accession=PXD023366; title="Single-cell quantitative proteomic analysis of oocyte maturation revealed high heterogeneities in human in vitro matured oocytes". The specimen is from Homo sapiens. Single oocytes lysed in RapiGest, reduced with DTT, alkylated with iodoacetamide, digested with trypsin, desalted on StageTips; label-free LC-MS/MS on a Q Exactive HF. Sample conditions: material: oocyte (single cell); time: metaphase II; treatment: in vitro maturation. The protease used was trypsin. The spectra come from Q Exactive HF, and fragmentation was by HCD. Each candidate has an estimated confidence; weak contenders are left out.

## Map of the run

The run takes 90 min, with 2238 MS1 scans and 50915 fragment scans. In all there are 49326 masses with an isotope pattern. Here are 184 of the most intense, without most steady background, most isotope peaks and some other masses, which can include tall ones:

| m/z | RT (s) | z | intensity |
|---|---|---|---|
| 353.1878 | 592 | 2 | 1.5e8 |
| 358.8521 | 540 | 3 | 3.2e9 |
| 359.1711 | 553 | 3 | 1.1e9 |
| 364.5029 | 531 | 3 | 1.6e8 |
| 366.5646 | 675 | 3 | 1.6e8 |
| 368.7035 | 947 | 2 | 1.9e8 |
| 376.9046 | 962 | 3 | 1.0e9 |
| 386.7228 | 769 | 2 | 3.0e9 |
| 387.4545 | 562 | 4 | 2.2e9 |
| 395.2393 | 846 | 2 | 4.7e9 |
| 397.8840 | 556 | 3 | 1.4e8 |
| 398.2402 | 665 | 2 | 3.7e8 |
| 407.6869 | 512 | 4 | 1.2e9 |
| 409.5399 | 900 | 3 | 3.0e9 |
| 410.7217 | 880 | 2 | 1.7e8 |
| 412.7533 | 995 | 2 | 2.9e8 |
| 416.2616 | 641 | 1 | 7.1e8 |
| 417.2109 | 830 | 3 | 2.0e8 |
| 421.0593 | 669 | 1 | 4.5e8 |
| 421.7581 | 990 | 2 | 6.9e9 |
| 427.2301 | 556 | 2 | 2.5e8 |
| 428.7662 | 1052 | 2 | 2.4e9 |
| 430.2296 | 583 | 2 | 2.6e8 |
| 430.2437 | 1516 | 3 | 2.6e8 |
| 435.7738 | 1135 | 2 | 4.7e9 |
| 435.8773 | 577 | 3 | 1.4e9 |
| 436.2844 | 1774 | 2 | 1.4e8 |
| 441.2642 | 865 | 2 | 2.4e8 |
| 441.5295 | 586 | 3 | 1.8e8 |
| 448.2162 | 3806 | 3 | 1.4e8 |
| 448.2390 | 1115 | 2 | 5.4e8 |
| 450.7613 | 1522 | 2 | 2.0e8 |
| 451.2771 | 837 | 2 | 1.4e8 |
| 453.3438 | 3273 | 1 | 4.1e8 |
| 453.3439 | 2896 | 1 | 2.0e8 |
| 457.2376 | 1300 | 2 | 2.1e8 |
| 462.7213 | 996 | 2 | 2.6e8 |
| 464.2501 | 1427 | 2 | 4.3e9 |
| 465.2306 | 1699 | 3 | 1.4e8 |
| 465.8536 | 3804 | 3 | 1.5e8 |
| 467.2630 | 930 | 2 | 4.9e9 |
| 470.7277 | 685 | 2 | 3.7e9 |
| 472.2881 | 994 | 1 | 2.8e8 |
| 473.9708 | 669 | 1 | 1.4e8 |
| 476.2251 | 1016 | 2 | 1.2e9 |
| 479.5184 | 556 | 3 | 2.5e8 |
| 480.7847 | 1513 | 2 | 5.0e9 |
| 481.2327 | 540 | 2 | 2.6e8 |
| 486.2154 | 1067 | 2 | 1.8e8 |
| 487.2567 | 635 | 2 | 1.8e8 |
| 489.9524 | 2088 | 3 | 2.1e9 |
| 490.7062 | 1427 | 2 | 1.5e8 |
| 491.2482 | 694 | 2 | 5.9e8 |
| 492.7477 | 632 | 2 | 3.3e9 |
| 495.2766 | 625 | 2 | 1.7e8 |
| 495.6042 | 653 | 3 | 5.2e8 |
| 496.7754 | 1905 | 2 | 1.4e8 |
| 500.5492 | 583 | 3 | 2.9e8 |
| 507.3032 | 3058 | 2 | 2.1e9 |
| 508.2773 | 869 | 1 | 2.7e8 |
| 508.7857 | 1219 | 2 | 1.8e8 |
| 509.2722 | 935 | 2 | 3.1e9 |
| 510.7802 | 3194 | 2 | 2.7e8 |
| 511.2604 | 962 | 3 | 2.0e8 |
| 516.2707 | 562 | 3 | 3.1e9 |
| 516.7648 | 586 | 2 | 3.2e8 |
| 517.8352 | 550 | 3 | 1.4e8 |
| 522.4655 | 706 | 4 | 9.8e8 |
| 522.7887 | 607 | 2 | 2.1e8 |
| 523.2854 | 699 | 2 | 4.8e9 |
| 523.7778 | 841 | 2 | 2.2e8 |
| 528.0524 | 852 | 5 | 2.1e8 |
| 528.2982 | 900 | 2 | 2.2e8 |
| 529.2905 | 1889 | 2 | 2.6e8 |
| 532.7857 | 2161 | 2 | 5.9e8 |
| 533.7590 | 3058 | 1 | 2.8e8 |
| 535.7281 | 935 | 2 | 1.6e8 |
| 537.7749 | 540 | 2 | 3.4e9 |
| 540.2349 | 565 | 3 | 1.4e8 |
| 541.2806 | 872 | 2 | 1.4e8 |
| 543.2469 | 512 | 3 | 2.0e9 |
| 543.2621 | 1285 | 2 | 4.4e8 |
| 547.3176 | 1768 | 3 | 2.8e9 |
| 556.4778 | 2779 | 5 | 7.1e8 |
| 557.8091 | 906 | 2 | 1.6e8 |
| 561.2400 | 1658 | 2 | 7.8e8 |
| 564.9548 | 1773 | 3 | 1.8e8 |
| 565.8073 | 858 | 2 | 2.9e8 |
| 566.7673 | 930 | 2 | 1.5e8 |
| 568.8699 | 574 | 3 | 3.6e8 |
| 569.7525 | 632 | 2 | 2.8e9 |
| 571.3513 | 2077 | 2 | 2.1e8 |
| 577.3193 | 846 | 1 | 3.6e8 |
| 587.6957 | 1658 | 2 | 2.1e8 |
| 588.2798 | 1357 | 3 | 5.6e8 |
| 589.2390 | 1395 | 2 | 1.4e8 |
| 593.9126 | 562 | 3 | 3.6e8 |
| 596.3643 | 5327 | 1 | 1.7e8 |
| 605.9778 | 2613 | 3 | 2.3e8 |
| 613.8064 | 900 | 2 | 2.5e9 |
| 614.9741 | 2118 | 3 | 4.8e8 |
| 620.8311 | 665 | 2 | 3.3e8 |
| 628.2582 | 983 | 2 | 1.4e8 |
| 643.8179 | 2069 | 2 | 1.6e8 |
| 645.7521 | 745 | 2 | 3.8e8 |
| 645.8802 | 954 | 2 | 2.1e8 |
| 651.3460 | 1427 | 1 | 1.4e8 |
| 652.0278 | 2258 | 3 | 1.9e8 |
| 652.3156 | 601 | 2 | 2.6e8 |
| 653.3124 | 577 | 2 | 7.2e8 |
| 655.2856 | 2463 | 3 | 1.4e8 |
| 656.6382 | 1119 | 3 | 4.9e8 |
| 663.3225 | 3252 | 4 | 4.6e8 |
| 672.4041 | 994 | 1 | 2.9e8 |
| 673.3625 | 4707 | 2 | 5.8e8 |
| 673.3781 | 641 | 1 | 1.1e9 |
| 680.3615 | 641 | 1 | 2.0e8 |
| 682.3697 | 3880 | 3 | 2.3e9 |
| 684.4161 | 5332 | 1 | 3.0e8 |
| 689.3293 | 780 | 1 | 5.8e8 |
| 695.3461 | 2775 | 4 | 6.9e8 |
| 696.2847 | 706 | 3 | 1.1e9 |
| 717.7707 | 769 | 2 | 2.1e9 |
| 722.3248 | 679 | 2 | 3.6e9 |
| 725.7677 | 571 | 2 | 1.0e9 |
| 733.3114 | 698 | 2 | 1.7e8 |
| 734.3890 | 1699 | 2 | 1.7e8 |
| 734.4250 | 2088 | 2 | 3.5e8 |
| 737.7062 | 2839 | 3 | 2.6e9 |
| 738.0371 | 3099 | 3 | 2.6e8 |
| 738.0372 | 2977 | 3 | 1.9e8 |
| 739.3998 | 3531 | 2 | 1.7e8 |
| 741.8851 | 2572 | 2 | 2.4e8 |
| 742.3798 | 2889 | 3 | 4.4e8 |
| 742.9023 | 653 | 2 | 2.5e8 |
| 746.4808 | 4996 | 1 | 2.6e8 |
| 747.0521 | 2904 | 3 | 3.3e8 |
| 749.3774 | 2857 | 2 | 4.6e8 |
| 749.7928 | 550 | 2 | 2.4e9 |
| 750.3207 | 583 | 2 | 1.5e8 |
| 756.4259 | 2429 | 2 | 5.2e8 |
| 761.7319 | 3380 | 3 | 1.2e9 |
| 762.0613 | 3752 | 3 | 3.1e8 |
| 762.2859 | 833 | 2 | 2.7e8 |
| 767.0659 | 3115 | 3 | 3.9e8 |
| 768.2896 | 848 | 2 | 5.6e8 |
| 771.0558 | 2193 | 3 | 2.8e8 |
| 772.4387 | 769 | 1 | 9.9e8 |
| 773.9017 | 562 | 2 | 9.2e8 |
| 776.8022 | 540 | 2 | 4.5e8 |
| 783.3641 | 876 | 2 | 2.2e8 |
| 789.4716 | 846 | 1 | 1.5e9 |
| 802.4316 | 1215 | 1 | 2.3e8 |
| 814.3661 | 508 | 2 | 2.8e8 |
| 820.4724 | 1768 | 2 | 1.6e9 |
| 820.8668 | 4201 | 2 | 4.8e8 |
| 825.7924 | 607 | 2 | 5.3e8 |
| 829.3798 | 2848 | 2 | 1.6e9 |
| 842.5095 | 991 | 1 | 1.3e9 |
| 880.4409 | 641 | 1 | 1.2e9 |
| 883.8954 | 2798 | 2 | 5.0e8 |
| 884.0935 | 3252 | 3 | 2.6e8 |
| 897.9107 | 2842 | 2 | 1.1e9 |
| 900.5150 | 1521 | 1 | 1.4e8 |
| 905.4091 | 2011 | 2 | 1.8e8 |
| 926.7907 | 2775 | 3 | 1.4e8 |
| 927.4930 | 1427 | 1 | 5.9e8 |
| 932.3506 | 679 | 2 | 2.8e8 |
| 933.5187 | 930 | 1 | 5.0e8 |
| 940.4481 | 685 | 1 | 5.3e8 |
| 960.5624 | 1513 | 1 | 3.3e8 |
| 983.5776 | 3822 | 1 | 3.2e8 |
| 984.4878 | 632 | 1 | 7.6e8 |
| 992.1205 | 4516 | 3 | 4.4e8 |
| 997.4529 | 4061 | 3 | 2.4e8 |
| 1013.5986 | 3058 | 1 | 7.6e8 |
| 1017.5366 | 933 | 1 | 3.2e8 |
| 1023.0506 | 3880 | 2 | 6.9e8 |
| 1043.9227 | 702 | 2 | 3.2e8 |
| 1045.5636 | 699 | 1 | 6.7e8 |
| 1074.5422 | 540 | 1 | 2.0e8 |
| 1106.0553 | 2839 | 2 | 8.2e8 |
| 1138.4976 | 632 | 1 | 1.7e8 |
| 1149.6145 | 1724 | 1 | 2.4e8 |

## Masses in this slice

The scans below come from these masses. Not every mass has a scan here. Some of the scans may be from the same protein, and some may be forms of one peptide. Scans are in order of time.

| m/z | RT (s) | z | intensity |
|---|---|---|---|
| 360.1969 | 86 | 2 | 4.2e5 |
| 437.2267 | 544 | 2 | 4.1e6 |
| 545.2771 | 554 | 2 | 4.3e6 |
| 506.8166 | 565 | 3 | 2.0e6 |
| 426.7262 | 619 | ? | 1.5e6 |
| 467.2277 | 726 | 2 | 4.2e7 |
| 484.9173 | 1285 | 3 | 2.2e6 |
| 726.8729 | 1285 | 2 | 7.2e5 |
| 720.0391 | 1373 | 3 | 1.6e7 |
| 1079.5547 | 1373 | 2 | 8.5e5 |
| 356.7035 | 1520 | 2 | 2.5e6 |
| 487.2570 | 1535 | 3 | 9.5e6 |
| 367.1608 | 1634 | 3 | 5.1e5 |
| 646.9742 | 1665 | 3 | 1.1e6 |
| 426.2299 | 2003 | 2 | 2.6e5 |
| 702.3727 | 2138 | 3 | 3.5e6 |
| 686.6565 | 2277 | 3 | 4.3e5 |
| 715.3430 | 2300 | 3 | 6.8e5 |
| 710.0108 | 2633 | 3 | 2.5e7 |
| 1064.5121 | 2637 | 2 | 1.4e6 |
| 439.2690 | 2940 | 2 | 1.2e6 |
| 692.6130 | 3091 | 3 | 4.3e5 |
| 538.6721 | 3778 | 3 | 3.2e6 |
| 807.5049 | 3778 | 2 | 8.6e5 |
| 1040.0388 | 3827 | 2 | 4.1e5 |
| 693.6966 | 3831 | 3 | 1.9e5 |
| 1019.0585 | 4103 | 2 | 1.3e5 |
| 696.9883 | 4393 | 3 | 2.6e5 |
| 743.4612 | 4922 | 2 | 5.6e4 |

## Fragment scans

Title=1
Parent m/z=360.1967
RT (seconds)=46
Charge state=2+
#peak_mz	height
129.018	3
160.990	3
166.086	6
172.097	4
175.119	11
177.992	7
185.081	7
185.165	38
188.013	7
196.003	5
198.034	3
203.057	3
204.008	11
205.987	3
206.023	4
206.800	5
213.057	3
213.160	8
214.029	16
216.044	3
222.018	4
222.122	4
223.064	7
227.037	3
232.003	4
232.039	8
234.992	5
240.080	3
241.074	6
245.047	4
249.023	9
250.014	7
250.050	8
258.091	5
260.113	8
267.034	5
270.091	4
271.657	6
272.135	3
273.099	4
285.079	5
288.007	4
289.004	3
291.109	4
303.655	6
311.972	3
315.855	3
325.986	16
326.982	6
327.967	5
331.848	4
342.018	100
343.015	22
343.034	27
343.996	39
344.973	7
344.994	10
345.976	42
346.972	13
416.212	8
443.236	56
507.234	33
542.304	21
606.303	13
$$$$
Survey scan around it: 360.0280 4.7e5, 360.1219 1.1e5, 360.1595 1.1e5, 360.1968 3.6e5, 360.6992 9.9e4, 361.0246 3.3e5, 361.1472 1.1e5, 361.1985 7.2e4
Identified fragments: nothing assigned
Candidate sequences: no confident match

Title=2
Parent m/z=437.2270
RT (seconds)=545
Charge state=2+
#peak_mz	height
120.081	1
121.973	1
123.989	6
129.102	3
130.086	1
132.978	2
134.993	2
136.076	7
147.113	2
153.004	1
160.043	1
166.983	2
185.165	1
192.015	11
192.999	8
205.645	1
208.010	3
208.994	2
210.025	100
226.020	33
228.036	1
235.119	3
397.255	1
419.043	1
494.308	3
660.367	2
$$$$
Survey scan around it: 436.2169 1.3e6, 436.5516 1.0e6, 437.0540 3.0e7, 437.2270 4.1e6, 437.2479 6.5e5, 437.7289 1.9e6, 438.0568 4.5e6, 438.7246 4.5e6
Identified fragments: y1-H2O+ = 129.102; y1-NH3+ = 130.086; imm Y = 136.076; y1+ = 147.113; y3+ = 397.255; y4+ = 494.308
Candidate sequences:
  ESYPHIK	good

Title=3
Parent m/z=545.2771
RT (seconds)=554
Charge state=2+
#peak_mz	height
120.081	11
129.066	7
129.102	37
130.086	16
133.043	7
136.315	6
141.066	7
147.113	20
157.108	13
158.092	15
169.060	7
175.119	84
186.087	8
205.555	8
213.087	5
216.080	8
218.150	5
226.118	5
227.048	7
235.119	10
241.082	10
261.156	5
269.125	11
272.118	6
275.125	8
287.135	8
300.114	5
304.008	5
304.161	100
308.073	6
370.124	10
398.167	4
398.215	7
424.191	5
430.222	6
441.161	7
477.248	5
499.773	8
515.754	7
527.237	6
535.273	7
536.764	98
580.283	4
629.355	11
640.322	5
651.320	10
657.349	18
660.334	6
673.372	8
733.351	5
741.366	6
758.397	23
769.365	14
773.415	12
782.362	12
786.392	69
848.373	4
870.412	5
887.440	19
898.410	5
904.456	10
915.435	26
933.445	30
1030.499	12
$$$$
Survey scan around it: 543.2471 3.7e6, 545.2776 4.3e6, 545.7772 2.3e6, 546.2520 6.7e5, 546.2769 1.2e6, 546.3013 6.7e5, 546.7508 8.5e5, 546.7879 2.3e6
Identified fragments: imm C(cam) = 133.043; y1-H2O+ = 157.108; y1-NH3+ = 158.092; y1+ = 175.119; y2-NH3+ = 287.135; b2-NH3+ = 300.114; y2+ = 304.161; b3+ = 430.222; b4-NH3+ = 527.237; parent-NH3++ = 536.764; a5+ = 629.355; b5-NH3+ = 640.322; b5+ = 657.349; y5+ = 660.334; a6+ = 758.397; b6-NH3+ = 769.365; y6+ = 773.415; b6+ = 786.392; a7+ = 887.440; b7-NH3+ = 898.410; b7+ = 915.435; y7+ = 933.445
Candidate sequences:
  RC(cam)LNLEER	firm

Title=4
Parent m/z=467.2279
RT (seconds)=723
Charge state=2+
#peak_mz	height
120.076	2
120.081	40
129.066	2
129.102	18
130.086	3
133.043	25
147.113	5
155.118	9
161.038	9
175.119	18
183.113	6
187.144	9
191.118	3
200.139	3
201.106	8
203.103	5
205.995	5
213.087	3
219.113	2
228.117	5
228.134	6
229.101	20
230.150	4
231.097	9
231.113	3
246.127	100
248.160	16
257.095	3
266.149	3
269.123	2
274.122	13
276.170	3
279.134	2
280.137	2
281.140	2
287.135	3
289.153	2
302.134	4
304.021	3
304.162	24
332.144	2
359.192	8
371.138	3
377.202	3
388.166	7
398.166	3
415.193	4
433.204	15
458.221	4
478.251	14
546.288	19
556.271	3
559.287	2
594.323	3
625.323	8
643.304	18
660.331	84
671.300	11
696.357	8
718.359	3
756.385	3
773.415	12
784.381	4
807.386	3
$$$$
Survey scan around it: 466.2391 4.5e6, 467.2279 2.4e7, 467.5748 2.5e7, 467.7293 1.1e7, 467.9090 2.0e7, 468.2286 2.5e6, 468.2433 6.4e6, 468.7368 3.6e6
Compared with scan 3, the neutral mass is about 156.10 Da lighter. Recurring here: that scan's y1+, y2+, y5+ and y6+. Shifted by that mass: that scan's b3+ to 274.122 (b2+ here).
Identified fragments: a1+ = 133.043; y1+ = 175.119; internal-LN-CO = 200.139; internal-LN = 228.134; a2+ = 246.127; b2+ = 274.122; y2-NH3+ = 287.135; y2+ = 304.162; b3-NH3+ = 371.138; b3+ = 388.166; y3-H2O+ = 415.193; y3+ = 433.204; parent-H2O++ = 458.221; y4+ = 546.288; y5-NH3+ = 643.304; y5+ = 660.331; y6-NH3+ = 756.385; y6+ = 773.415
Candidate sequences:
  C(cam)LNLEER	firm
Likely co-fragmented peptide: FKTEAQAFTETK, 3+, precursor 467.57. Ions: y1+ = 147.113; y2+ = 248.160; b2+ = 276.170; y3+ = 377.202; y4+ = 478.251; y5+ = 625.323; y6+ = 696.357

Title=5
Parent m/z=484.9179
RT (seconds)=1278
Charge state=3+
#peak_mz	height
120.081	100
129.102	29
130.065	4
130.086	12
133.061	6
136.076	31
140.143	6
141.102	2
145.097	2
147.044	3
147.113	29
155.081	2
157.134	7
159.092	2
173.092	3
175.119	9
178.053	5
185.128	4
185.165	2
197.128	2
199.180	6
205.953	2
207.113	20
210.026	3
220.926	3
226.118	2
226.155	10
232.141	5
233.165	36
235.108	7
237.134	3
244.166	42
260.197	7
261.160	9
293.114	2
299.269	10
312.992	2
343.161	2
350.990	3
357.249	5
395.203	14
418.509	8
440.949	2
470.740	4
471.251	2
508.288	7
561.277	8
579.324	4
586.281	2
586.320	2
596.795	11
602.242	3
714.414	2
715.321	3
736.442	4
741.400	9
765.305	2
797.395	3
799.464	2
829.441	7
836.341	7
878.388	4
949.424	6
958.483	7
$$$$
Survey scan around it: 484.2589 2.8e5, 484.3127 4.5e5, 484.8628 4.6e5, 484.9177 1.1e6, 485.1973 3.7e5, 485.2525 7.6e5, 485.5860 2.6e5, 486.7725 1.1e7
Identified fragments: imm F = 120.081; y1-H2O+ = 129.102; y1-NH3+ = 130.086; imm Y = 136.076; y1+ = 147.113; internal-LA-CO = 157.134; internal-LA = 185.128; internal-AY-CO = 207.113; y2-H2O+ = 226.155; a2+ = 233.165; internal-AY = 235.108; y2+ = 244.166; b2+ = 261.160; internal-YE = 293.114; internal-NDI = 343.161; y3+ = 357.249; y8-H2O++ = 470.740; y9++ = 561.277; y5+ = 586.320; y10++ = 596.795; y6+ = 714.414; y7+ = 829.441; y8+ = 958.483
Candidate sequences:
  FLAYEDKNDIPK	firm

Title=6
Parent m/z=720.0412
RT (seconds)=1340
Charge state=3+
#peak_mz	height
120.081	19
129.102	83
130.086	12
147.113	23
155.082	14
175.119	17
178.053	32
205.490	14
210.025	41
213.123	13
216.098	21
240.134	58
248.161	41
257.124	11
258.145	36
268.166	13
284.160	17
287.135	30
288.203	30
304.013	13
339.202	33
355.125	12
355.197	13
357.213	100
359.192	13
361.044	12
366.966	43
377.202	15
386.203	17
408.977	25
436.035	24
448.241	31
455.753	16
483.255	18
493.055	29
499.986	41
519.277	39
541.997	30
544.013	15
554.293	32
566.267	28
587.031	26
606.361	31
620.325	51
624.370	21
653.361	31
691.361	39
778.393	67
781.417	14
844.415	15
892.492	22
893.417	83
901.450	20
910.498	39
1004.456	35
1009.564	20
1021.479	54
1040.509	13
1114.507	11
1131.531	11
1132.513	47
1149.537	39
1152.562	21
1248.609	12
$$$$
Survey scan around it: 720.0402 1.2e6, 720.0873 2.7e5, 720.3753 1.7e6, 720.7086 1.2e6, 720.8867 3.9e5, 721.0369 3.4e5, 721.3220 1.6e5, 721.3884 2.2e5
Identified fragments: y1-H2O+ = 129.102; y1-NH3+ = 130.086; y1+ = 147.113; internal-PG = 155.082; internal-SQ = 216.098; b2-H2O+ = 240.134; y2+ = 248.161; internal-QQ = 257.124; b2+ = 258.145; internal-PGI = 268.166; internal-SQA = 287.135; b3-H2O+ = 339.202; internal-PGIS = 355.197; b3+ = 357.213; y3-H2O+ = 359.192; y3+ = 377.202; internal-GISQ = 386.203; y4+ = 448.241; b9++ = 455.753; internal-PGISQ = 483.255; y5+ = 519.277; internal-PGISQA = 554.293; y11-H2O++ = 566.267; b6-H2O+ = 606.361; y6+ = 620.325; b6+ = 624.370; y7+ = 691.361; y8+ = 778.393; y17-NH3++ = 844.415; b9-H2O+ = 892.492; y9+ = 893.417; y18++ = 901.450; b9+ = 910.498; y10-NH3+ = 1004.456; b10+ = 1009.564; y10+ = 1021.479; y11-H2O+ = 1131.531; y11-NH3+ = 1132.513; y11+ = 1149.537; y12+ = 1248.609
Candidate sequences:
  EKVPGISQAVQQDSATAAETK	firm

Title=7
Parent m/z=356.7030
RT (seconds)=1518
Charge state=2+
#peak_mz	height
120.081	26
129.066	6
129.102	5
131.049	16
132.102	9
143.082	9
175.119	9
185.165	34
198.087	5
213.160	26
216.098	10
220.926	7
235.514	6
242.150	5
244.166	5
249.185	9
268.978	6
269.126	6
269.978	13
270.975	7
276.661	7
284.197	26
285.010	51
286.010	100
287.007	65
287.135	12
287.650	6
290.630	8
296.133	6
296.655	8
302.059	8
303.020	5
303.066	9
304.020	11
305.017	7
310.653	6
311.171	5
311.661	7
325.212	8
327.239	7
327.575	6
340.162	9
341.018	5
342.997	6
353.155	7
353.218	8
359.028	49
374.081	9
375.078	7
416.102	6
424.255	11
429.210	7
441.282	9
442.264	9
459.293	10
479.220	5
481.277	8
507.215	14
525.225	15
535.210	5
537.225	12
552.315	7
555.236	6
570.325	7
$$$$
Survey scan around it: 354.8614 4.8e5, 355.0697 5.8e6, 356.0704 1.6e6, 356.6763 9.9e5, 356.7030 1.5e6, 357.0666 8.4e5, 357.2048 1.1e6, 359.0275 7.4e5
Identified fragments: y1-H2O+ = 129.102; y2+ = 244.166
Candidate sequences:
  AVPGGSPK	tentative

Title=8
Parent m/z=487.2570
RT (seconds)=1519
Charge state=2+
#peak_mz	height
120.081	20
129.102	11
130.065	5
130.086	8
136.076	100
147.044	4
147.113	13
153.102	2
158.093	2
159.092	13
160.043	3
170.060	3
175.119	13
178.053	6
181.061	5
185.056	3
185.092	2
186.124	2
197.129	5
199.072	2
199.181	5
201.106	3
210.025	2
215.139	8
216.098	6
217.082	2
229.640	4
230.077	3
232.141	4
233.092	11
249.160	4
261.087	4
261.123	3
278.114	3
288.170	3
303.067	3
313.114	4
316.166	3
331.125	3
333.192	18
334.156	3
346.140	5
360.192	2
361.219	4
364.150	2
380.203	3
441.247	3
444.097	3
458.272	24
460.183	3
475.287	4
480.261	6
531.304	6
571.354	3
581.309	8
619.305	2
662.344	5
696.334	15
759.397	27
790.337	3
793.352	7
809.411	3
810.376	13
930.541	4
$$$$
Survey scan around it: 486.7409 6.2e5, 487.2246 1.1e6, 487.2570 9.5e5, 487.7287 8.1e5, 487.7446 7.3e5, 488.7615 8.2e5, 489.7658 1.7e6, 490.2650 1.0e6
Identified fragments: y1-NH3+ = 158.093; y1+ = 175.119; y2+ = 232.141
Candidate sequences:
  AGKQLEDGR	speculative
  KPEC(cam)RAGR	speculative

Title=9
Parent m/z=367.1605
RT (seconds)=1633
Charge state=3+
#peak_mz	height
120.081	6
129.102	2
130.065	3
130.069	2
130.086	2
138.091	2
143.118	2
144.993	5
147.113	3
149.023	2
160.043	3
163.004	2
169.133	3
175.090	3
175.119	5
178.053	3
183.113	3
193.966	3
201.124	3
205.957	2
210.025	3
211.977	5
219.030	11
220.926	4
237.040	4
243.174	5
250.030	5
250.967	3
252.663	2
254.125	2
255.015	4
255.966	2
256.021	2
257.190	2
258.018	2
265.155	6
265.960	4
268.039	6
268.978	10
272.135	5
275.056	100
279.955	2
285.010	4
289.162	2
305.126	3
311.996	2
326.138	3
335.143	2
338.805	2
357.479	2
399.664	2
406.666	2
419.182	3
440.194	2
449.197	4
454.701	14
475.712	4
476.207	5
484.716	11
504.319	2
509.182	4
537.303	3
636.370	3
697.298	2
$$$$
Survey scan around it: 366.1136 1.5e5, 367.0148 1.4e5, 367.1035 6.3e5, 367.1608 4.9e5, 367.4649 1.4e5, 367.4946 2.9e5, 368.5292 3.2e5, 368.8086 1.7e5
Identified fragments: a2+ = 175.090; y1+ = 175.119; y2-NH3+ = 272.135; y2+ = 289.162; y6++ = 399.664; y7-H2O++ = 440.194; y7++ = 449.197; y8-H2O++ = 475.712; y8-NH3++ = 476.207; y8++ = 484.716
Candidate sequences:
  MAVEGVWNR and a calcium ion in place of two protons (+37.947 Da), position not fixed by the fragments	tentative

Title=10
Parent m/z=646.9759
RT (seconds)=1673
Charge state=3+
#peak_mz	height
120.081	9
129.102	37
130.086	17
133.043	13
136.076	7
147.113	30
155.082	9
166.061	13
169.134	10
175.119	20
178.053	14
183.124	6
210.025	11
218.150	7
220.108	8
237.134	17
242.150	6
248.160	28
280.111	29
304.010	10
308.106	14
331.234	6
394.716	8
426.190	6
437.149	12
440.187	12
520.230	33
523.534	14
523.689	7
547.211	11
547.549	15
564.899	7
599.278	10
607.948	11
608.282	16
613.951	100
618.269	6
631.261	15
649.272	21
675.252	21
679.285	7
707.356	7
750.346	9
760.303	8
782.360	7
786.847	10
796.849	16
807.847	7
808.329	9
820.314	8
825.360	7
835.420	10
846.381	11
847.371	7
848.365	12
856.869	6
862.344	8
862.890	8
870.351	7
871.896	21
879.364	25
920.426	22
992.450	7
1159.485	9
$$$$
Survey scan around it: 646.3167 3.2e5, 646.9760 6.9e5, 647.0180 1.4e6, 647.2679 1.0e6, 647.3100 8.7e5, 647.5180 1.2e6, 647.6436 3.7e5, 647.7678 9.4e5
Identified fragments: y1-H2O+ = 129.102; y1-NH3+ = 130.086; y1+ = 147.113; a2+ = 169.134; y2+ = 248.160; y18+++ = 613.951; y15++ = 786.847; y17-H2O++ = 862.890; y17++ = 871.896; y18++ = 920.426
Candidate sequences:
  VPGISQAVQQDSATAAETK + a calcium ion in place of two protons (+37.947 Da) (site open)	tentative

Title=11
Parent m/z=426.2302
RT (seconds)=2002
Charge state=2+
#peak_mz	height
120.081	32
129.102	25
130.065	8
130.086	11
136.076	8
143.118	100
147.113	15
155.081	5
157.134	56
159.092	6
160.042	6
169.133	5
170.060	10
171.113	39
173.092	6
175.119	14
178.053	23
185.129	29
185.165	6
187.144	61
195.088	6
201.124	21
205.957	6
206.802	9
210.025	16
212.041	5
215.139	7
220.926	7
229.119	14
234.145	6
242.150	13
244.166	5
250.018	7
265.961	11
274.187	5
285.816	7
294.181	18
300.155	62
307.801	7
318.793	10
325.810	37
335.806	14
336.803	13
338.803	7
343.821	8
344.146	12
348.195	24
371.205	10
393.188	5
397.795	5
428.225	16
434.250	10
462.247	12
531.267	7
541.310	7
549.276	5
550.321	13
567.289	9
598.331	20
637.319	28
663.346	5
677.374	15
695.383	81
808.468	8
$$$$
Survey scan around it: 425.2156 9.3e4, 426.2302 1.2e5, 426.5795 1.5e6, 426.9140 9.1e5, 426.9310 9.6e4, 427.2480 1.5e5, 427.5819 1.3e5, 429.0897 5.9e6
Identified fragments: imm F = 120.081; y1-H2O+ = 129.102; y1-NH3+ = 130.086; y1+ = 147.113; a2+ = 187.144; b2+ = 215.139; y2+ = 294.181; y5+ = 637.319
Candidate sequences:
  TIDDIFK	fair
Likely co-fragmented peptide: AVAIDLPGLGHSK, 3+, precursor 426.58. Ions: b2+ = 171.113; y2+ = 234.145; b3+ = 242.150; y3+ = 371.205; y4+ = 428.225; y5+ = 541.310; y6+ = 598.331; y7+ = 695.383; y8+ = 808.468

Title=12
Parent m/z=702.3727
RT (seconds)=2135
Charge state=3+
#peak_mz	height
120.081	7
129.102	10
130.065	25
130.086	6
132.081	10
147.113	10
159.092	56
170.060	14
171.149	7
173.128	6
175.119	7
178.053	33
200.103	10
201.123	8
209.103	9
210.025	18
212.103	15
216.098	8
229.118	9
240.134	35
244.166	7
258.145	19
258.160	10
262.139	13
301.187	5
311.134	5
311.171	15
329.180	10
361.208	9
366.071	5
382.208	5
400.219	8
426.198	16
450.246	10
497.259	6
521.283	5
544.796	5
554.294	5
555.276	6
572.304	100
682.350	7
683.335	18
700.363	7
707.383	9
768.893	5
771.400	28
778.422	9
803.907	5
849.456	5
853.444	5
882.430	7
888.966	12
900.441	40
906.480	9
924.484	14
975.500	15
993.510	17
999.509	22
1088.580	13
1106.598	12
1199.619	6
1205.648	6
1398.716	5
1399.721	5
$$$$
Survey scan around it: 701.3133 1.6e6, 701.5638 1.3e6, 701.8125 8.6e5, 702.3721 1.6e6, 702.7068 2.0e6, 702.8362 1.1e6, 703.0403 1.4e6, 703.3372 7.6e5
Identified fragments: y1-H2O+ = 129.102; y1-NH3+ = 130.086; y1+ = 147.113; internal-SL-CO = 173.128; internal-AQ = 200.103; internal-SL = 201.123; internal-AH = 209.103; internal-PN = 212.103; internal-QS = 216.098; internal-VE = 229.118; b3-H2O+ = 240.134; b3+ = 258.145; y2+ = 262.139; a4+ = 301.187; b4-H2O+ = 311.171; b4+ = 329.180; y3+ = 361.208; b5-H2O+ = 382.208; b5+ = 400.219; internal-EAQP = 426.198; b11++ = 497.259; b12-H2O++ = 544.796; y5-H2O+ = 554.294; y5-NH3+ = 555.276; y5+ = 572.304; y6-H2O+ = 682.350; y6-NH3+ = 683.335; y6+ = 700.363; b8+ = 707.383; y7+ = 771.400; b9+ = 778.422; y15++ = 803.907; y16++ = 853.444; y8-H2O+ = 882.430; y17++ = 888.966; y8+ = 900.441; b10+ = 906.480; y18++ = 924.484; b11-H2O+ = 975.500; b11+ = 993.510; y9+ = 999.509; b12-H2O+ = 1088.580; b12+ = 1106.598; y11+ = 1199.619; y13+ = 1398.716; y13+ iso1 = 1399.721
Candidate sequences:
  GSLAAVAHAQSLVEAQPNVDK	firm

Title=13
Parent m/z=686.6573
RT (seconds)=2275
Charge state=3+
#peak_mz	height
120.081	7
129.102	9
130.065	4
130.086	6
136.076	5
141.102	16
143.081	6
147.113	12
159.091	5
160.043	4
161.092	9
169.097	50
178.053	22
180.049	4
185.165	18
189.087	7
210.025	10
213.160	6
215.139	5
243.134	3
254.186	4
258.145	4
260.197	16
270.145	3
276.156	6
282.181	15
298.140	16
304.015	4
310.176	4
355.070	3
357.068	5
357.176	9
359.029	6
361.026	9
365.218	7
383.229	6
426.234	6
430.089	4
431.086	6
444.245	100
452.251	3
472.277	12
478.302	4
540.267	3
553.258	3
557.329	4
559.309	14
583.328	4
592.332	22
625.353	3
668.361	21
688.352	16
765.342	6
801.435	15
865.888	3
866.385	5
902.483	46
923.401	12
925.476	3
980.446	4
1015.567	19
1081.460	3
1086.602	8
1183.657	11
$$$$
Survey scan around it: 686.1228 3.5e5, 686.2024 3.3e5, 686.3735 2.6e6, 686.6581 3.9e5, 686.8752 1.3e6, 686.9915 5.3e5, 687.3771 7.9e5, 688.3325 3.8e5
Identified fragments: y1-H2O+ = 129.102; y1-NH3+ = 130.086; imm Y = 136.076; y1+ = 147.113; a2+ = 185.165; b2+ = 213.160; y2+ = 310.176; y4+ = 553.258; y6+ = 765.342; y14++ = 865.888; b15-NH3++ = 866.385; y15++ = 923.401
Candidate sequences:
  VLDGTIEYMRDPDDQYK	good

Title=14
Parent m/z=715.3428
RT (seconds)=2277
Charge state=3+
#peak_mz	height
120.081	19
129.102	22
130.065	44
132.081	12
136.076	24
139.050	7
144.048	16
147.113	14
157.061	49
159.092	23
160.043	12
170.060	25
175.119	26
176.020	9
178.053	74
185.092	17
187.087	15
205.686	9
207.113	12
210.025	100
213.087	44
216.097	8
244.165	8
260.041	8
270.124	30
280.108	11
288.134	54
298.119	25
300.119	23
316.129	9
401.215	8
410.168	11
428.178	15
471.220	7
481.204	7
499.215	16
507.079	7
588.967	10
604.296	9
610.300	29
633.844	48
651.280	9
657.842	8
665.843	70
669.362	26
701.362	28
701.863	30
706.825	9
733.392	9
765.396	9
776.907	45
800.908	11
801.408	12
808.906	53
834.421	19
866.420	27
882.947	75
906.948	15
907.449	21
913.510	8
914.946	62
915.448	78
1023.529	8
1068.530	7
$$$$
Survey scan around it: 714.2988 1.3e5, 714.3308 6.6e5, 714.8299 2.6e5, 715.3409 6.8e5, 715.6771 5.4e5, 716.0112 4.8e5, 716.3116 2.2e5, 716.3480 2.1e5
Identified fragments: imm W = 159.092; y1+ = 175.119; a2+ = 288.134; b2-H2O+ = 298.119; internal-PDS = 300.119; b2+ = 316.129; y3+ = 401.215; internal-PDSQ = 428.178; internal-PDSQA = 499.215; y16+++ = 610.300; y11-CH4SO++ = 633.844; y11++ = 665.843; y12-CH4SO++ = 669.362; y12++ = 701.362; y12++ iso1 = 701.863; y13-CH4SO++ = 733.392; y13++ = 765.396; y14-CH4SO++ = 776.907; y14++ = 808.906; y15-CH4SO++ = 834.421; y15++ = 866.420; y16-CH4SO++ = 882.947; y16++ = 914.946; y16++ iso1 = 915.448
Candidate sequences:
  EWPDSQAPVTEIM(ox)SRPER	good

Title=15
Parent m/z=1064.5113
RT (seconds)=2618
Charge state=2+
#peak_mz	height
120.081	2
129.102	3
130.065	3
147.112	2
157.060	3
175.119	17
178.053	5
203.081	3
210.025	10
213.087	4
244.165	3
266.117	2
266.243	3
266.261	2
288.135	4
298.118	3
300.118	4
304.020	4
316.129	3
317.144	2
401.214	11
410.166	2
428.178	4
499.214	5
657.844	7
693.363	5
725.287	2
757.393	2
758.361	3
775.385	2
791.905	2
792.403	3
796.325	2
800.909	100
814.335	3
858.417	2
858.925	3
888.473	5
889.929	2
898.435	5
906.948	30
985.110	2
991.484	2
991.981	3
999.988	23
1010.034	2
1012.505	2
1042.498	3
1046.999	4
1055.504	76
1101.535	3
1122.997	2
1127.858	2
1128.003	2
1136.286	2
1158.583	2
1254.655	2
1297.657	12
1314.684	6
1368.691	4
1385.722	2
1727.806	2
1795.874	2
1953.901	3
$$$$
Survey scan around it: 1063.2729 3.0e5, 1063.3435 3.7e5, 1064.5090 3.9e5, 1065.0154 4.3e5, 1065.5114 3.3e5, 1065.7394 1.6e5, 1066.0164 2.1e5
Against scan 14, the neutral mass is about 16.00 Da lighter. Shared peaks include scan 14's b2+, y1+ and y3+. Shifted by that mass, divided by the ion's charge: that scan's y11++ to 657.844, y12++ to 693.363, y13++ to 757.393, y14++ to 800.909, y15++ to 858.417.
Identified fragments: y1+ = 175.119; internal-PD = 213.087; a2+ = 288.135; b2-H2O+ = 298.118; internal-PDS = 300.118; b2+ = 316.129; y3+ = 401.214; internal-PDSQ = 428.178; internal-PDSQA = 499.214; y11++ = 657.844; y12++ = 693.363; b6-H2O+ = 725.287; y13++ = 757.393; y6-NH3+ = 758.361; y6+ = 775.385; y14-H2O++ = 791.905; y14-H2O++ iso1 = 792.403; b7-H2O+ = 796.325; y14++ = 800.909; b7+ = 814.335; y15++ = 858.417; y15++ iso1 = 858.925; y7+ = 888.473; y16-NH3++ = 898.435; y16++ = 906.948; y17++ = 999.988; parent-H2O++ = 1055.504; y9-NH3+ = 1101.535; y11-NH3+ = 1297.657; y11+ = 1314.684; y12-NH3+ = 1368.691; y12+ = 1385.722; b15+ = 1727.806; y16-NH3+ = 1795.874; b17+ = 1953.901
Candidate sequences:
  EWPDSQAPVTEIMSRPER	firm

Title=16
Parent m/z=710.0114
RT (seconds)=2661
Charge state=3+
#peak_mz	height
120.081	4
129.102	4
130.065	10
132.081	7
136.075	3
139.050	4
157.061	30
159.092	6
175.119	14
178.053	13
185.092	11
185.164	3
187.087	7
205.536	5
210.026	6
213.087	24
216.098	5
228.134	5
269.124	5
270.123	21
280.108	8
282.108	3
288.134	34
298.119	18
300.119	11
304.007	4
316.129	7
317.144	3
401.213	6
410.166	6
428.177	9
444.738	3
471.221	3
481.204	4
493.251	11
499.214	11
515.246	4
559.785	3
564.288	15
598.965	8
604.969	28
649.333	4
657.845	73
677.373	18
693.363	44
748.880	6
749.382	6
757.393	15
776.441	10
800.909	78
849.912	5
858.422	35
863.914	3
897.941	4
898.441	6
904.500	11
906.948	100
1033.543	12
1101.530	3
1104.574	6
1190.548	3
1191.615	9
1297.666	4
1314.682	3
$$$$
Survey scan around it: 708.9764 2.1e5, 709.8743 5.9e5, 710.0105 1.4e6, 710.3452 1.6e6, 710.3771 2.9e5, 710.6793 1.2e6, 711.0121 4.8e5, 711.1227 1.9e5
Same neutral mass as scan 15, at another charge. Shared peaks include scan 15's y3+, y11+, y11++, y12++, y13++, y14++, y15++ and y16++.
Identified fragments: imm W = 159.092; y1+ = 175.119; internal-PD-CO = 185.092; internal-PD = 213.087; internal-SQ = 216.098; internal-PDS-H2O = 282.108; a2+ = 288.134; b2-H2O+ = 298.119; internal-PDS = 300.119; b2+ = 316.129; y3+ = 401.213; internal-PDSQ = 428.177; y7++ = 444.738; internal-PDSQA = 499.214; y9++ = 559.785; y16+++ = 604.969; y11-NH3++ = 649.333; y11++ = 657.845; y12++ = 693.363; y13-NH3++ = 748.880; y13-NH3++ iso1 = 749.382; y13++ = 757.393; y14++ = 800.909; y15-NH3++ = 849.912; y15++ = 858.422; y16-H2O++ = 897.941; y16-NH3++ = 898.441; y16++ = 906.948; y9-NH3+ = 1101.530; y11-NH3+ = 1297.666; y11+ = 1314.682
Candidate sequences:
  EWPDSQAPVTEIMSRPER	firm
Likely co-fragmented peptide: GAVSAEQVIAGFNR, 2+, precursor 709.88. Ions: b3+ = 228.134; y4+ = 493.251; b6+ = 515.246; y5+ = 564.288; y6+ = 677.373; y7+ = 776.441; y8+ = 904.500; y9+ = 1033.543; y10+ = 1104.574; y11+ = 1191.615

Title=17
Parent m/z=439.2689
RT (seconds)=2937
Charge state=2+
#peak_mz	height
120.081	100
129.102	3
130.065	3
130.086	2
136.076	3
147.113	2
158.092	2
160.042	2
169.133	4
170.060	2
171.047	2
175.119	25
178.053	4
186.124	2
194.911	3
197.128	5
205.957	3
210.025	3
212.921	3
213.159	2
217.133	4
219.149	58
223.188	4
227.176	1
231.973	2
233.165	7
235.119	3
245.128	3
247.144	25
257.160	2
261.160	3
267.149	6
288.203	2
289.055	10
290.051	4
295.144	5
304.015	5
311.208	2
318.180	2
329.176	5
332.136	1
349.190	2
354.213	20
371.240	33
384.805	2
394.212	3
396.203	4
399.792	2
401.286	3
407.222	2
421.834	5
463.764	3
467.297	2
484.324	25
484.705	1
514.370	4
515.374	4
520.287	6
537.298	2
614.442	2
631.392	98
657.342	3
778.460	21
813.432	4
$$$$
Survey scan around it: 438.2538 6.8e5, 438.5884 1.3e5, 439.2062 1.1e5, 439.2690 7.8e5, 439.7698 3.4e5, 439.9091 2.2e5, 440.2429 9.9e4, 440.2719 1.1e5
Identified fragments: imm F = 120.081; y1-NH3+ = 158.092; internal-PV-CO = 169.133; y1+ = 175.119; internal-PV = 197.128; a2+ = 219.149; internal-FL-CO = 233.165; b2+ = 247.144; y2-NH3+ = 257.160; internal-FL = 261.160; internal-FF-CO = 267.149; internal-FF = 295.144; y3-NH3+ = 354.213; y3+ = 371.240; b3+ = 394.212; y4-NH3+ = 467.297; y4+ = 484.324; y5+ = 631.392; y6+ = 778.460
Candidate sequences:
  VFFLPVR	firm

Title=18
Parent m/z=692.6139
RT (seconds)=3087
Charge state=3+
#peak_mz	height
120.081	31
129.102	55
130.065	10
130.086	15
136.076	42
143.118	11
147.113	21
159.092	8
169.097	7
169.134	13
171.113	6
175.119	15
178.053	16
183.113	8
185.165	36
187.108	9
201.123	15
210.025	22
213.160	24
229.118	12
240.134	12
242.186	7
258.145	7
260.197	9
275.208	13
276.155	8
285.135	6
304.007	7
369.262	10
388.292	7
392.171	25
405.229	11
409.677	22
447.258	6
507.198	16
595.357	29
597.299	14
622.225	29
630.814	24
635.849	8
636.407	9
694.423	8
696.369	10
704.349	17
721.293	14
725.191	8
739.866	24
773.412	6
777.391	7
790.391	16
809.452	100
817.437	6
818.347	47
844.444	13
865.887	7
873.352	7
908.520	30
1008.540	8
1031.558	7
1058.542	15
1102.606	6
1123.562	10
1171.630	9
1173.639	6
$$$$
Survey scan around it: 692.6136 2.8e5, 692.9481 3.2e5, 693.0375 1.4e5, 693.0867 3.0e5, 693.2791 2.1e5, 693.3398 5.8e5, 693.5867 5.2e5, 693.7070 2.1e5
Identified fragments: imm Y = 136.076; y1+ = 175.119; a2+ = 201.123; b2+ = 229.118; internal-LGS-H2O = 240.134; internal-LGS = 258.145; y3+ = 392.171; y7++ = 409.677; y4+ = 507.198; y5+ = 622.225; y6+ = 721.293; b6+ = 725.191; y7+ = 818.347
Candidate sequences:
  LDQEDALLGSYPVDDGC(cam)R plus an iron(III) ion in place of three protons (+52.911 Da), site not determined	tentative

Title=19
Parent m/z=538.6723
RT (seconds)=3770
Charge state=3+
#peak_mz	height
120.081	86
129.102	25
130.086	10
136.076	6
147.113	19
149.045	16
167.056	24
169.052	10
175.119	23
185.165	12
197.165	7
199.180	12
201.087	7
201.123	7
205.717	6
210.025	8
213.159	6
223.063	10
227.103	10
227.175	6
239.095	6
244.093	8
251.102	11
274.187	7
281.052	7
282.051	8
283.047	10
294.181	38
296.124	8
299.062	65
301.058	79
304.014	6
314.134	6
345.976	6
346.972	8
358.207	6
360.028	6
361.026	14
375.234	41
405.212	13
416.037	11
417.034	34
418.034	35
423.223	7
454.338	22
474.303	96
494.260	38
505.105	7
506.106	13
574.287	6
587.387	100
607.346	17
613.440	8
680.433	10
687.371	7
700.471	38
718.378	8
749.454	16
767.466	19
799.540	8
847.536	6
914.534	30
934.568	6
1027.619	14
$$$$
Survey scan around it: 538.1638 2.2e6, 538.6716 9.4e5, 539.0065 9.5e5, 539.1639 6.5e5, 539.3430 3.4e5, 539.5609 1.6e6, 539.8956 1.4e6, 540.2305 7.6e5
Identified fragments: imm F = 120.081; y1+ = 175.119; internal-VL-CO = 185.165; internal-LL-CO = 199.180; internal-VT = 201.123; internal-VL = 213.159; internal-PE = 227.103; internal-LL = 227.175; y2+ = 274.187; internal-PES-H2O = 296.124; internal-PES = 314.134; y3-NH3+ = 358.207; y3+ = 375.234; b4+ = 454.338; y4+ = 474.303; internal-PESFL = 574.287; y5+ = 587.387; b6+ = 680.433; internal-PESFLI = 687.371; y6+ = 700.471; b7-H2O+ = 749.454; b7+ = 767.466; y7+ = 847.536; b8+ = 914.534; y8+ = 934.568; b9+ = 1027.619
Candidate sequences:
  KVLLPESFLIVTVR	firm

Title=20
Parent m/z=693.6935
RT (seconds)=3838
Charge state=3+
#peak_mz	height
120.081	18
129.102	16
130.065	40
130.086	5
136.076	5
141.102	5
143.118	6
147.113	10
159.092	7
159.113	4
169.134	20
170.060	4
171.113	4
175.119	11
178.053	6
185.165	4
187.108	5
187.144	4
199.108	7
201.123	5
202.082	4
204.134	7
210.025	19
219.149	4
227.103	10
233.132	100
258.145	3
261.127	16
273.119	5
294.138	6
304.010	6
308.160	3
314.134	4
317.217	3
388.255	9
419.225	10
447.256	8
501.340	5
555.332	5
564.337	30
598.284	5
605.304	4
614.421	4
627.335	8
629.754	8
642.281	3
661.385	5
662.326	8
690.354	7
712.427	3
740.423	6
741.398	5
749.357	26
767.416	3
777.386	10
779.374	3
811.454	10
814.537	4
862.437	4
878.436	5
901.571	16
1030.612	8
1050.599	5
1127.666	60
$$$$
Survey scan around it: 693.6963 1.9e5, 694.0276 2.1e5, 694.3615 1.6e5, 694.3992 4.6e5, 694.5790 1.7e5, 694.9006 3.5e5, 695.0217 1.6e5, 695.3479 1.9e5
Identified fragments: y1-H2O+ = 129.102; y1-NH3+ = 130.086; y1+ = 147.113; b3-H2O+ = 308.160; b6+ = 598.284; y13++ = 661.385; y14++ = 741.398; y7+ = 767.416; y10+ = 1050.599
Candidate sequences:
  (pyro)-QTISNAC(cam)GTIGLIHAIANNK	good
Likely co-fragmented peptide: M(ox)LPESSLLIALGK, 2+, precursor 694.40. Ions: y2+ = 204.134; b2+ = 261.127; y3+ = 317.217; y4+ = 388.255; y5+ = 501.340; y6+ = 614.421; y8+ = 814.537; y9+ = 901.571; y10+ = 1030.612; y11+ = 1127.666

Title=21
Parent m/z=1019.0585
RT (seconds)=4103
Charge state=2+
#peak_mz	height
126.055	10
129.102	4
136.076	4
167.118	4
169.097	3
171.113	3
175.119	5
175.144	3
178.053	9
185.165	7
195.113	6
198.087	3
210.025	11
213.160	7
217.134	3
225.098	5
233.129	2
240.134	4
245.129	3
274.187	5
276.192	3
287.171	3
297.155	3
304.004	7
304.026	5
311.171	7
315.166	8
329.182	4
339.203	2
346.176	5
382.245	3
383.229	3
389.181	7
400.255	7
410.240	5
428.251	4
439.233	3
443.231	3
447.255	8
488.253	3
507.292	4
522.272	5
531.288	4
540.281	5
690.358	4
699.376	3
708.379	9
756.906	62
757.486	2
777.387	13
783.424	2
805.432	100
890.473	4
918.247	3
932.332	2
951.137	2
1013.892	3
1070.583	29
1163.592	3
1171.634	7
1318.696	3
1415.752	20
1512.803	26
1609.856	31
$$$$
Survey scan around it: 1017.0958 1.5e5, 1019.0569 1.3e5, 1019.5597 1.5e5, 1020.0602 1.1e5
Identified fragments: internal-PP-CO = 167.118; internal-AP = 169.097; internal-LG = 171.113; y1+ = 175.119; a2+ = 185.165; internal-PP = 195.113; b2+ = 213.160; internal-PF-CO = 217.134; internal-PF = 245.129; y2+ = 274.187; internal-LGSA = 329.182; b4-H2O+ = 339.203; internal-PFT = 346.176; a5+ = 400.255; b5-H2O+ = 410.240; b5+ = 428.251; internal-PPPF = 439.233; internal-PPFT = 443.231; b6-H2O+ = 507.292; y4+ = 531.288; internal-PPPFT = 540.281; y12-H2O++ = 699.376; y12++ = 708.379; y13++ = 756.906; y14++ = 805.432; y9+ = 1070.583; y10+ = 1171.634; y11+ = 1318.696; y12+ = 1415.752; y13+ = 1512.803; y14+ = 1609.856
Candidate sequences:
  VLGSAPPPFTPSLLEQEVR	firm

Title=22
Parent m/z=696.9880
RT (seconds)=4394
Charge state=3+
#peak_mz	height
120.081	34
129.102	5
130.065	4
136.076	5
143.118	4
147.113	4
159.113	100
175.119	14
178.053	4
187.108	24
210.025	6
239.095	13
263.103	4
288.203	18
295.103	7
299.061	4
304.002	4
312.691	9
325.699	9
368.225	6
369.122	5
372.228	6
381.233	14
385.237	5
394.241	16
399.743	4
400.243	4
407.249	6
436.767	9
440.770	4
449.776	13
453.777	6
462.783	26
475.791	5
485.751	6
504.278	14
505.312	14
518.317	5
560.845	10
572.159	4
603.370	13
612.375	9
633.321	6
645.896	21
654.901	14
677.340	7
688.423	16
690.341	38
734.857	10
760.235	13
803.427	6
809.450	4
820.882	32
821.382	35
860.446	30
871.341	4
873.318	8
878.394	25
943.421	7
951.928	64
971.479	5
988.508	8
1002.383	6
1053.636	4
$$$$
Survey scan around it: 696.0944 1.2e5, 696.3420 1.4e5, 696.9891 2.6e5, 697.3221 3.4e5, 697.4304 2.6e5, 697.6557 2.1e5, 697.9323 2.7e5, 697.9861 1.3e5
Identified fragments: imm F = 120.081; a2+ = 159.113; y1+ = 175.119; b2+ = 187.108; internal-FD = 263.103; y2+ = 288.203; y9-H2O++ = 485.751; y4+ = 504.278; y5+ = 633.321; y6+ = 690.341; y13++ = 734.857; y7+ = 803.427; y15++ = 820.882; y15++ iso1 = 821.382; y8+ = 860.446; b8+ = 871.341; y16++ = 878.394; y17-NH3++ = 943.421; y17++ = 951.928; y9-NH3+ = 971.479; y9+ = 988.508; b9+ = 1002.383
Candidate sequences:
  SVFDGDDLMVQGLGESELR plus a sodium ion in place of a proton (+21.982 Da), site not determined	good

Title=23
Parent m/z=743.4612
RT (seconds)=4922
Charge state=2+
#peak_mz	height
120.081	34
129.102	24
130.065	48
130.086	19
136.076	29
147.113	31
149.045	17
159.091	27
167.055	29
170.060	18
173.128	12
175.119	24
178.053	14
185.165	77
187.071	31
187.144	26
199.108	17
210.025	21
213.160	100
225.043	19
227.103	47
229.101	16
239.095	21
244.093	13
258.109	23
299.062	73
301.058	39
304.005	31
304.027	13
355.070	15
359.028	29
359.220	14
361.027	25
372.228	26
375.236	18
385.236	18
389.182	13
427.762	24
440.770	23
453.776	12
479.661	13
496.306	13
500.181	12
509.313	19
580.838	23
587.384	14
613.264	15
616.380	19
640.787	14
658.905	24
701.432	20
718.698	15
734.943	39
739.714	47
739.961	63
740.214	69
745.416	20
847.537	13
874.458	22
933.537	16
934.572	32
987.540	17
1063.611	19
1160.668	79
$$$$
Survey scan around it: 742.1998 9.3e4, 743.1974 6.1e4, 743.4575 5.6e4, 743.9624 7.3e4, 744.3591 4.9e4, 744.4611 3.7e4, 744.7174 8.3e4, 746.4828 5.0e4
Relative to scan 19, this peptide measures about 128.09 Da lighter. Recurring here: that scan's y1+, y3+, y5+, y7+ and y8+.
Identified fragments: imm F = 120.081; y1+ = 175.119; a2+ = 185.165; b2+ = 213.160; y3+ = 375.236; y10++ = 580.838; y5+ = 587.384; parent-NH3++ = 734.943; y7+ = 847.537; y8+ = 934.572; y9+ = 1063.611; y10+ = 1160.668
Candidate sequences:
  VLLPESFLIVTVR	good

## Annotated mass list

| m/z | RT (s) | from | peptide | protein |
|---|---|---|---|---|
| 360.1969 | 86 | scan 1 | unassigned | - |
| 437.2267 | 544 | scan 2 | ESYPHIK | PLIN3 |
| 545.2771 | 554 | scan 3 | RC(cam)LNLEER | NLRP5 |
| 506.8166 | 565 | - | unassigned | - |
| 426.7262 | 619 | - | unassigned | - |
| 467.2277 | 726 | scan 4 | C(cam)LNLEER | NLRP5 |
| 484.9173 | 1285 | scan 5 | FLAYEDKNDIPK | GLO1 |
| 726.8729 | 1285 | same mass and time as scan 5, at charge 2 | FLAYEDKNDIPK | GLO1 |
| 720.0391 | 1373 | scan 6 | EKVPGISQAVQQDSATAAETK | NLRP5 |
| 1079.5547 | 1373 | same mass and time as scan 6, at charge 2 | EKVPGISQAVQQDSATAAETK | NLRP5 |
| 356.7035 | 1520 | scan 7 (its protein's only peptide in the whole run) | AVPGGSPK (uncertain) | ARHGEF26, if the peptide is right (rests on one peptide) |
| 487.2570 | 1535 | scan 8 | AGKQLEDGR (only a guess) | RPS27A (or a close relative), if the peptide is right |
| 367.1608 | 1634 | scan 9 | MAVEGVWNR and a calcium ion in place of two protons (+37.947 Da), position not fixed by the fragments (only a guess) | NLRP5, if the peptide is right |
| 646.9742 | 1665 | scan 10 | VPGISQAVQQDSATAAETK plus a calcium ion in place of two protons (+37.947 Da), site not determined (only a guess) | NLRP5, if the peptide is right |
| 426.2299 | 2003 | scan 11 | TIDDIFK (uncertain) | PLCL1, if the peptide is right |
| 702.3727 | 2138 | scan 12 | GSLAAVAHAQSLVEAQPNVDK | OGDH |
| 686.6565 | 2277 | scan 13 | VLDGTIEYMRDPDDQYK | LSM7 |
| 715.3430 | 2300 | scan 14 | EWPDSQAPVTEIM(ox)SRPER | NLRP5 |
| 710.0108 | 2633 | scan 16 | EWPDSQAPVTEIMSRPER | NLRP5 |
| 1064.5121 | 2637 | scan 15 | EWPDSQAPVTEIMSRPER | NLRP5 |
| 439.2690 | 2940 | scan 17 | VFFLPVR | NLRP5 |
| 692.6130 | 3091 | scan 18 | LDQEDALLGSYPVDDGC(cam)R + an iron(III) ion in place of three protons (+52.911 Da) (site open) (only a guess) | TBCB, if the peptide is right |
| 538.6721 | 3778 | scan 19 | KVLLPESFLIVTVR | NLRP5 |
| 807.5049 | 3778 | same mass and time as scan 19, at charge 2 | KVLLPESFLIVTVR | NLRP5 |
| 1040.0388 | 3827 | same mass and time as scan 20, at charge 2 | (pyro)-QTISNAC(cam)GTIGLIHAIANNK | UCHL3 |
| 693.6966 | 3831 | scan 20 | (pyro)-QTISNAC(cam)GTIGLIHAIANNK | UCHL3 |
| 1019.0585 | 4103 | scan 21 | VLGSAPPPFTPSLLEQEVR | MISP3 |
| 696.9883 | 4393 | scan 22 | SVFDGDDLMVQGLGESELR plus a sodium ion in place of a proton (+21.982 Da), site not determined | NLRP5 |
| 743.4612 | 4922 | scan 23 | VLLPESFLIVTVR | NLRP5 |

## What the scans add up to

- Scans 3, 4, 6, 14, 15, 16, 17, 19, 22 and 23: 8 peptides of NACHT, LRR and PYD domains-containing protein 5 (NLRP5, P59047). These scans cover residues 166-186, 316-322, 339-356, 397-410, 518-525 and 544-562 of its 1200 residues. Scans 9 and 10 may belong here too.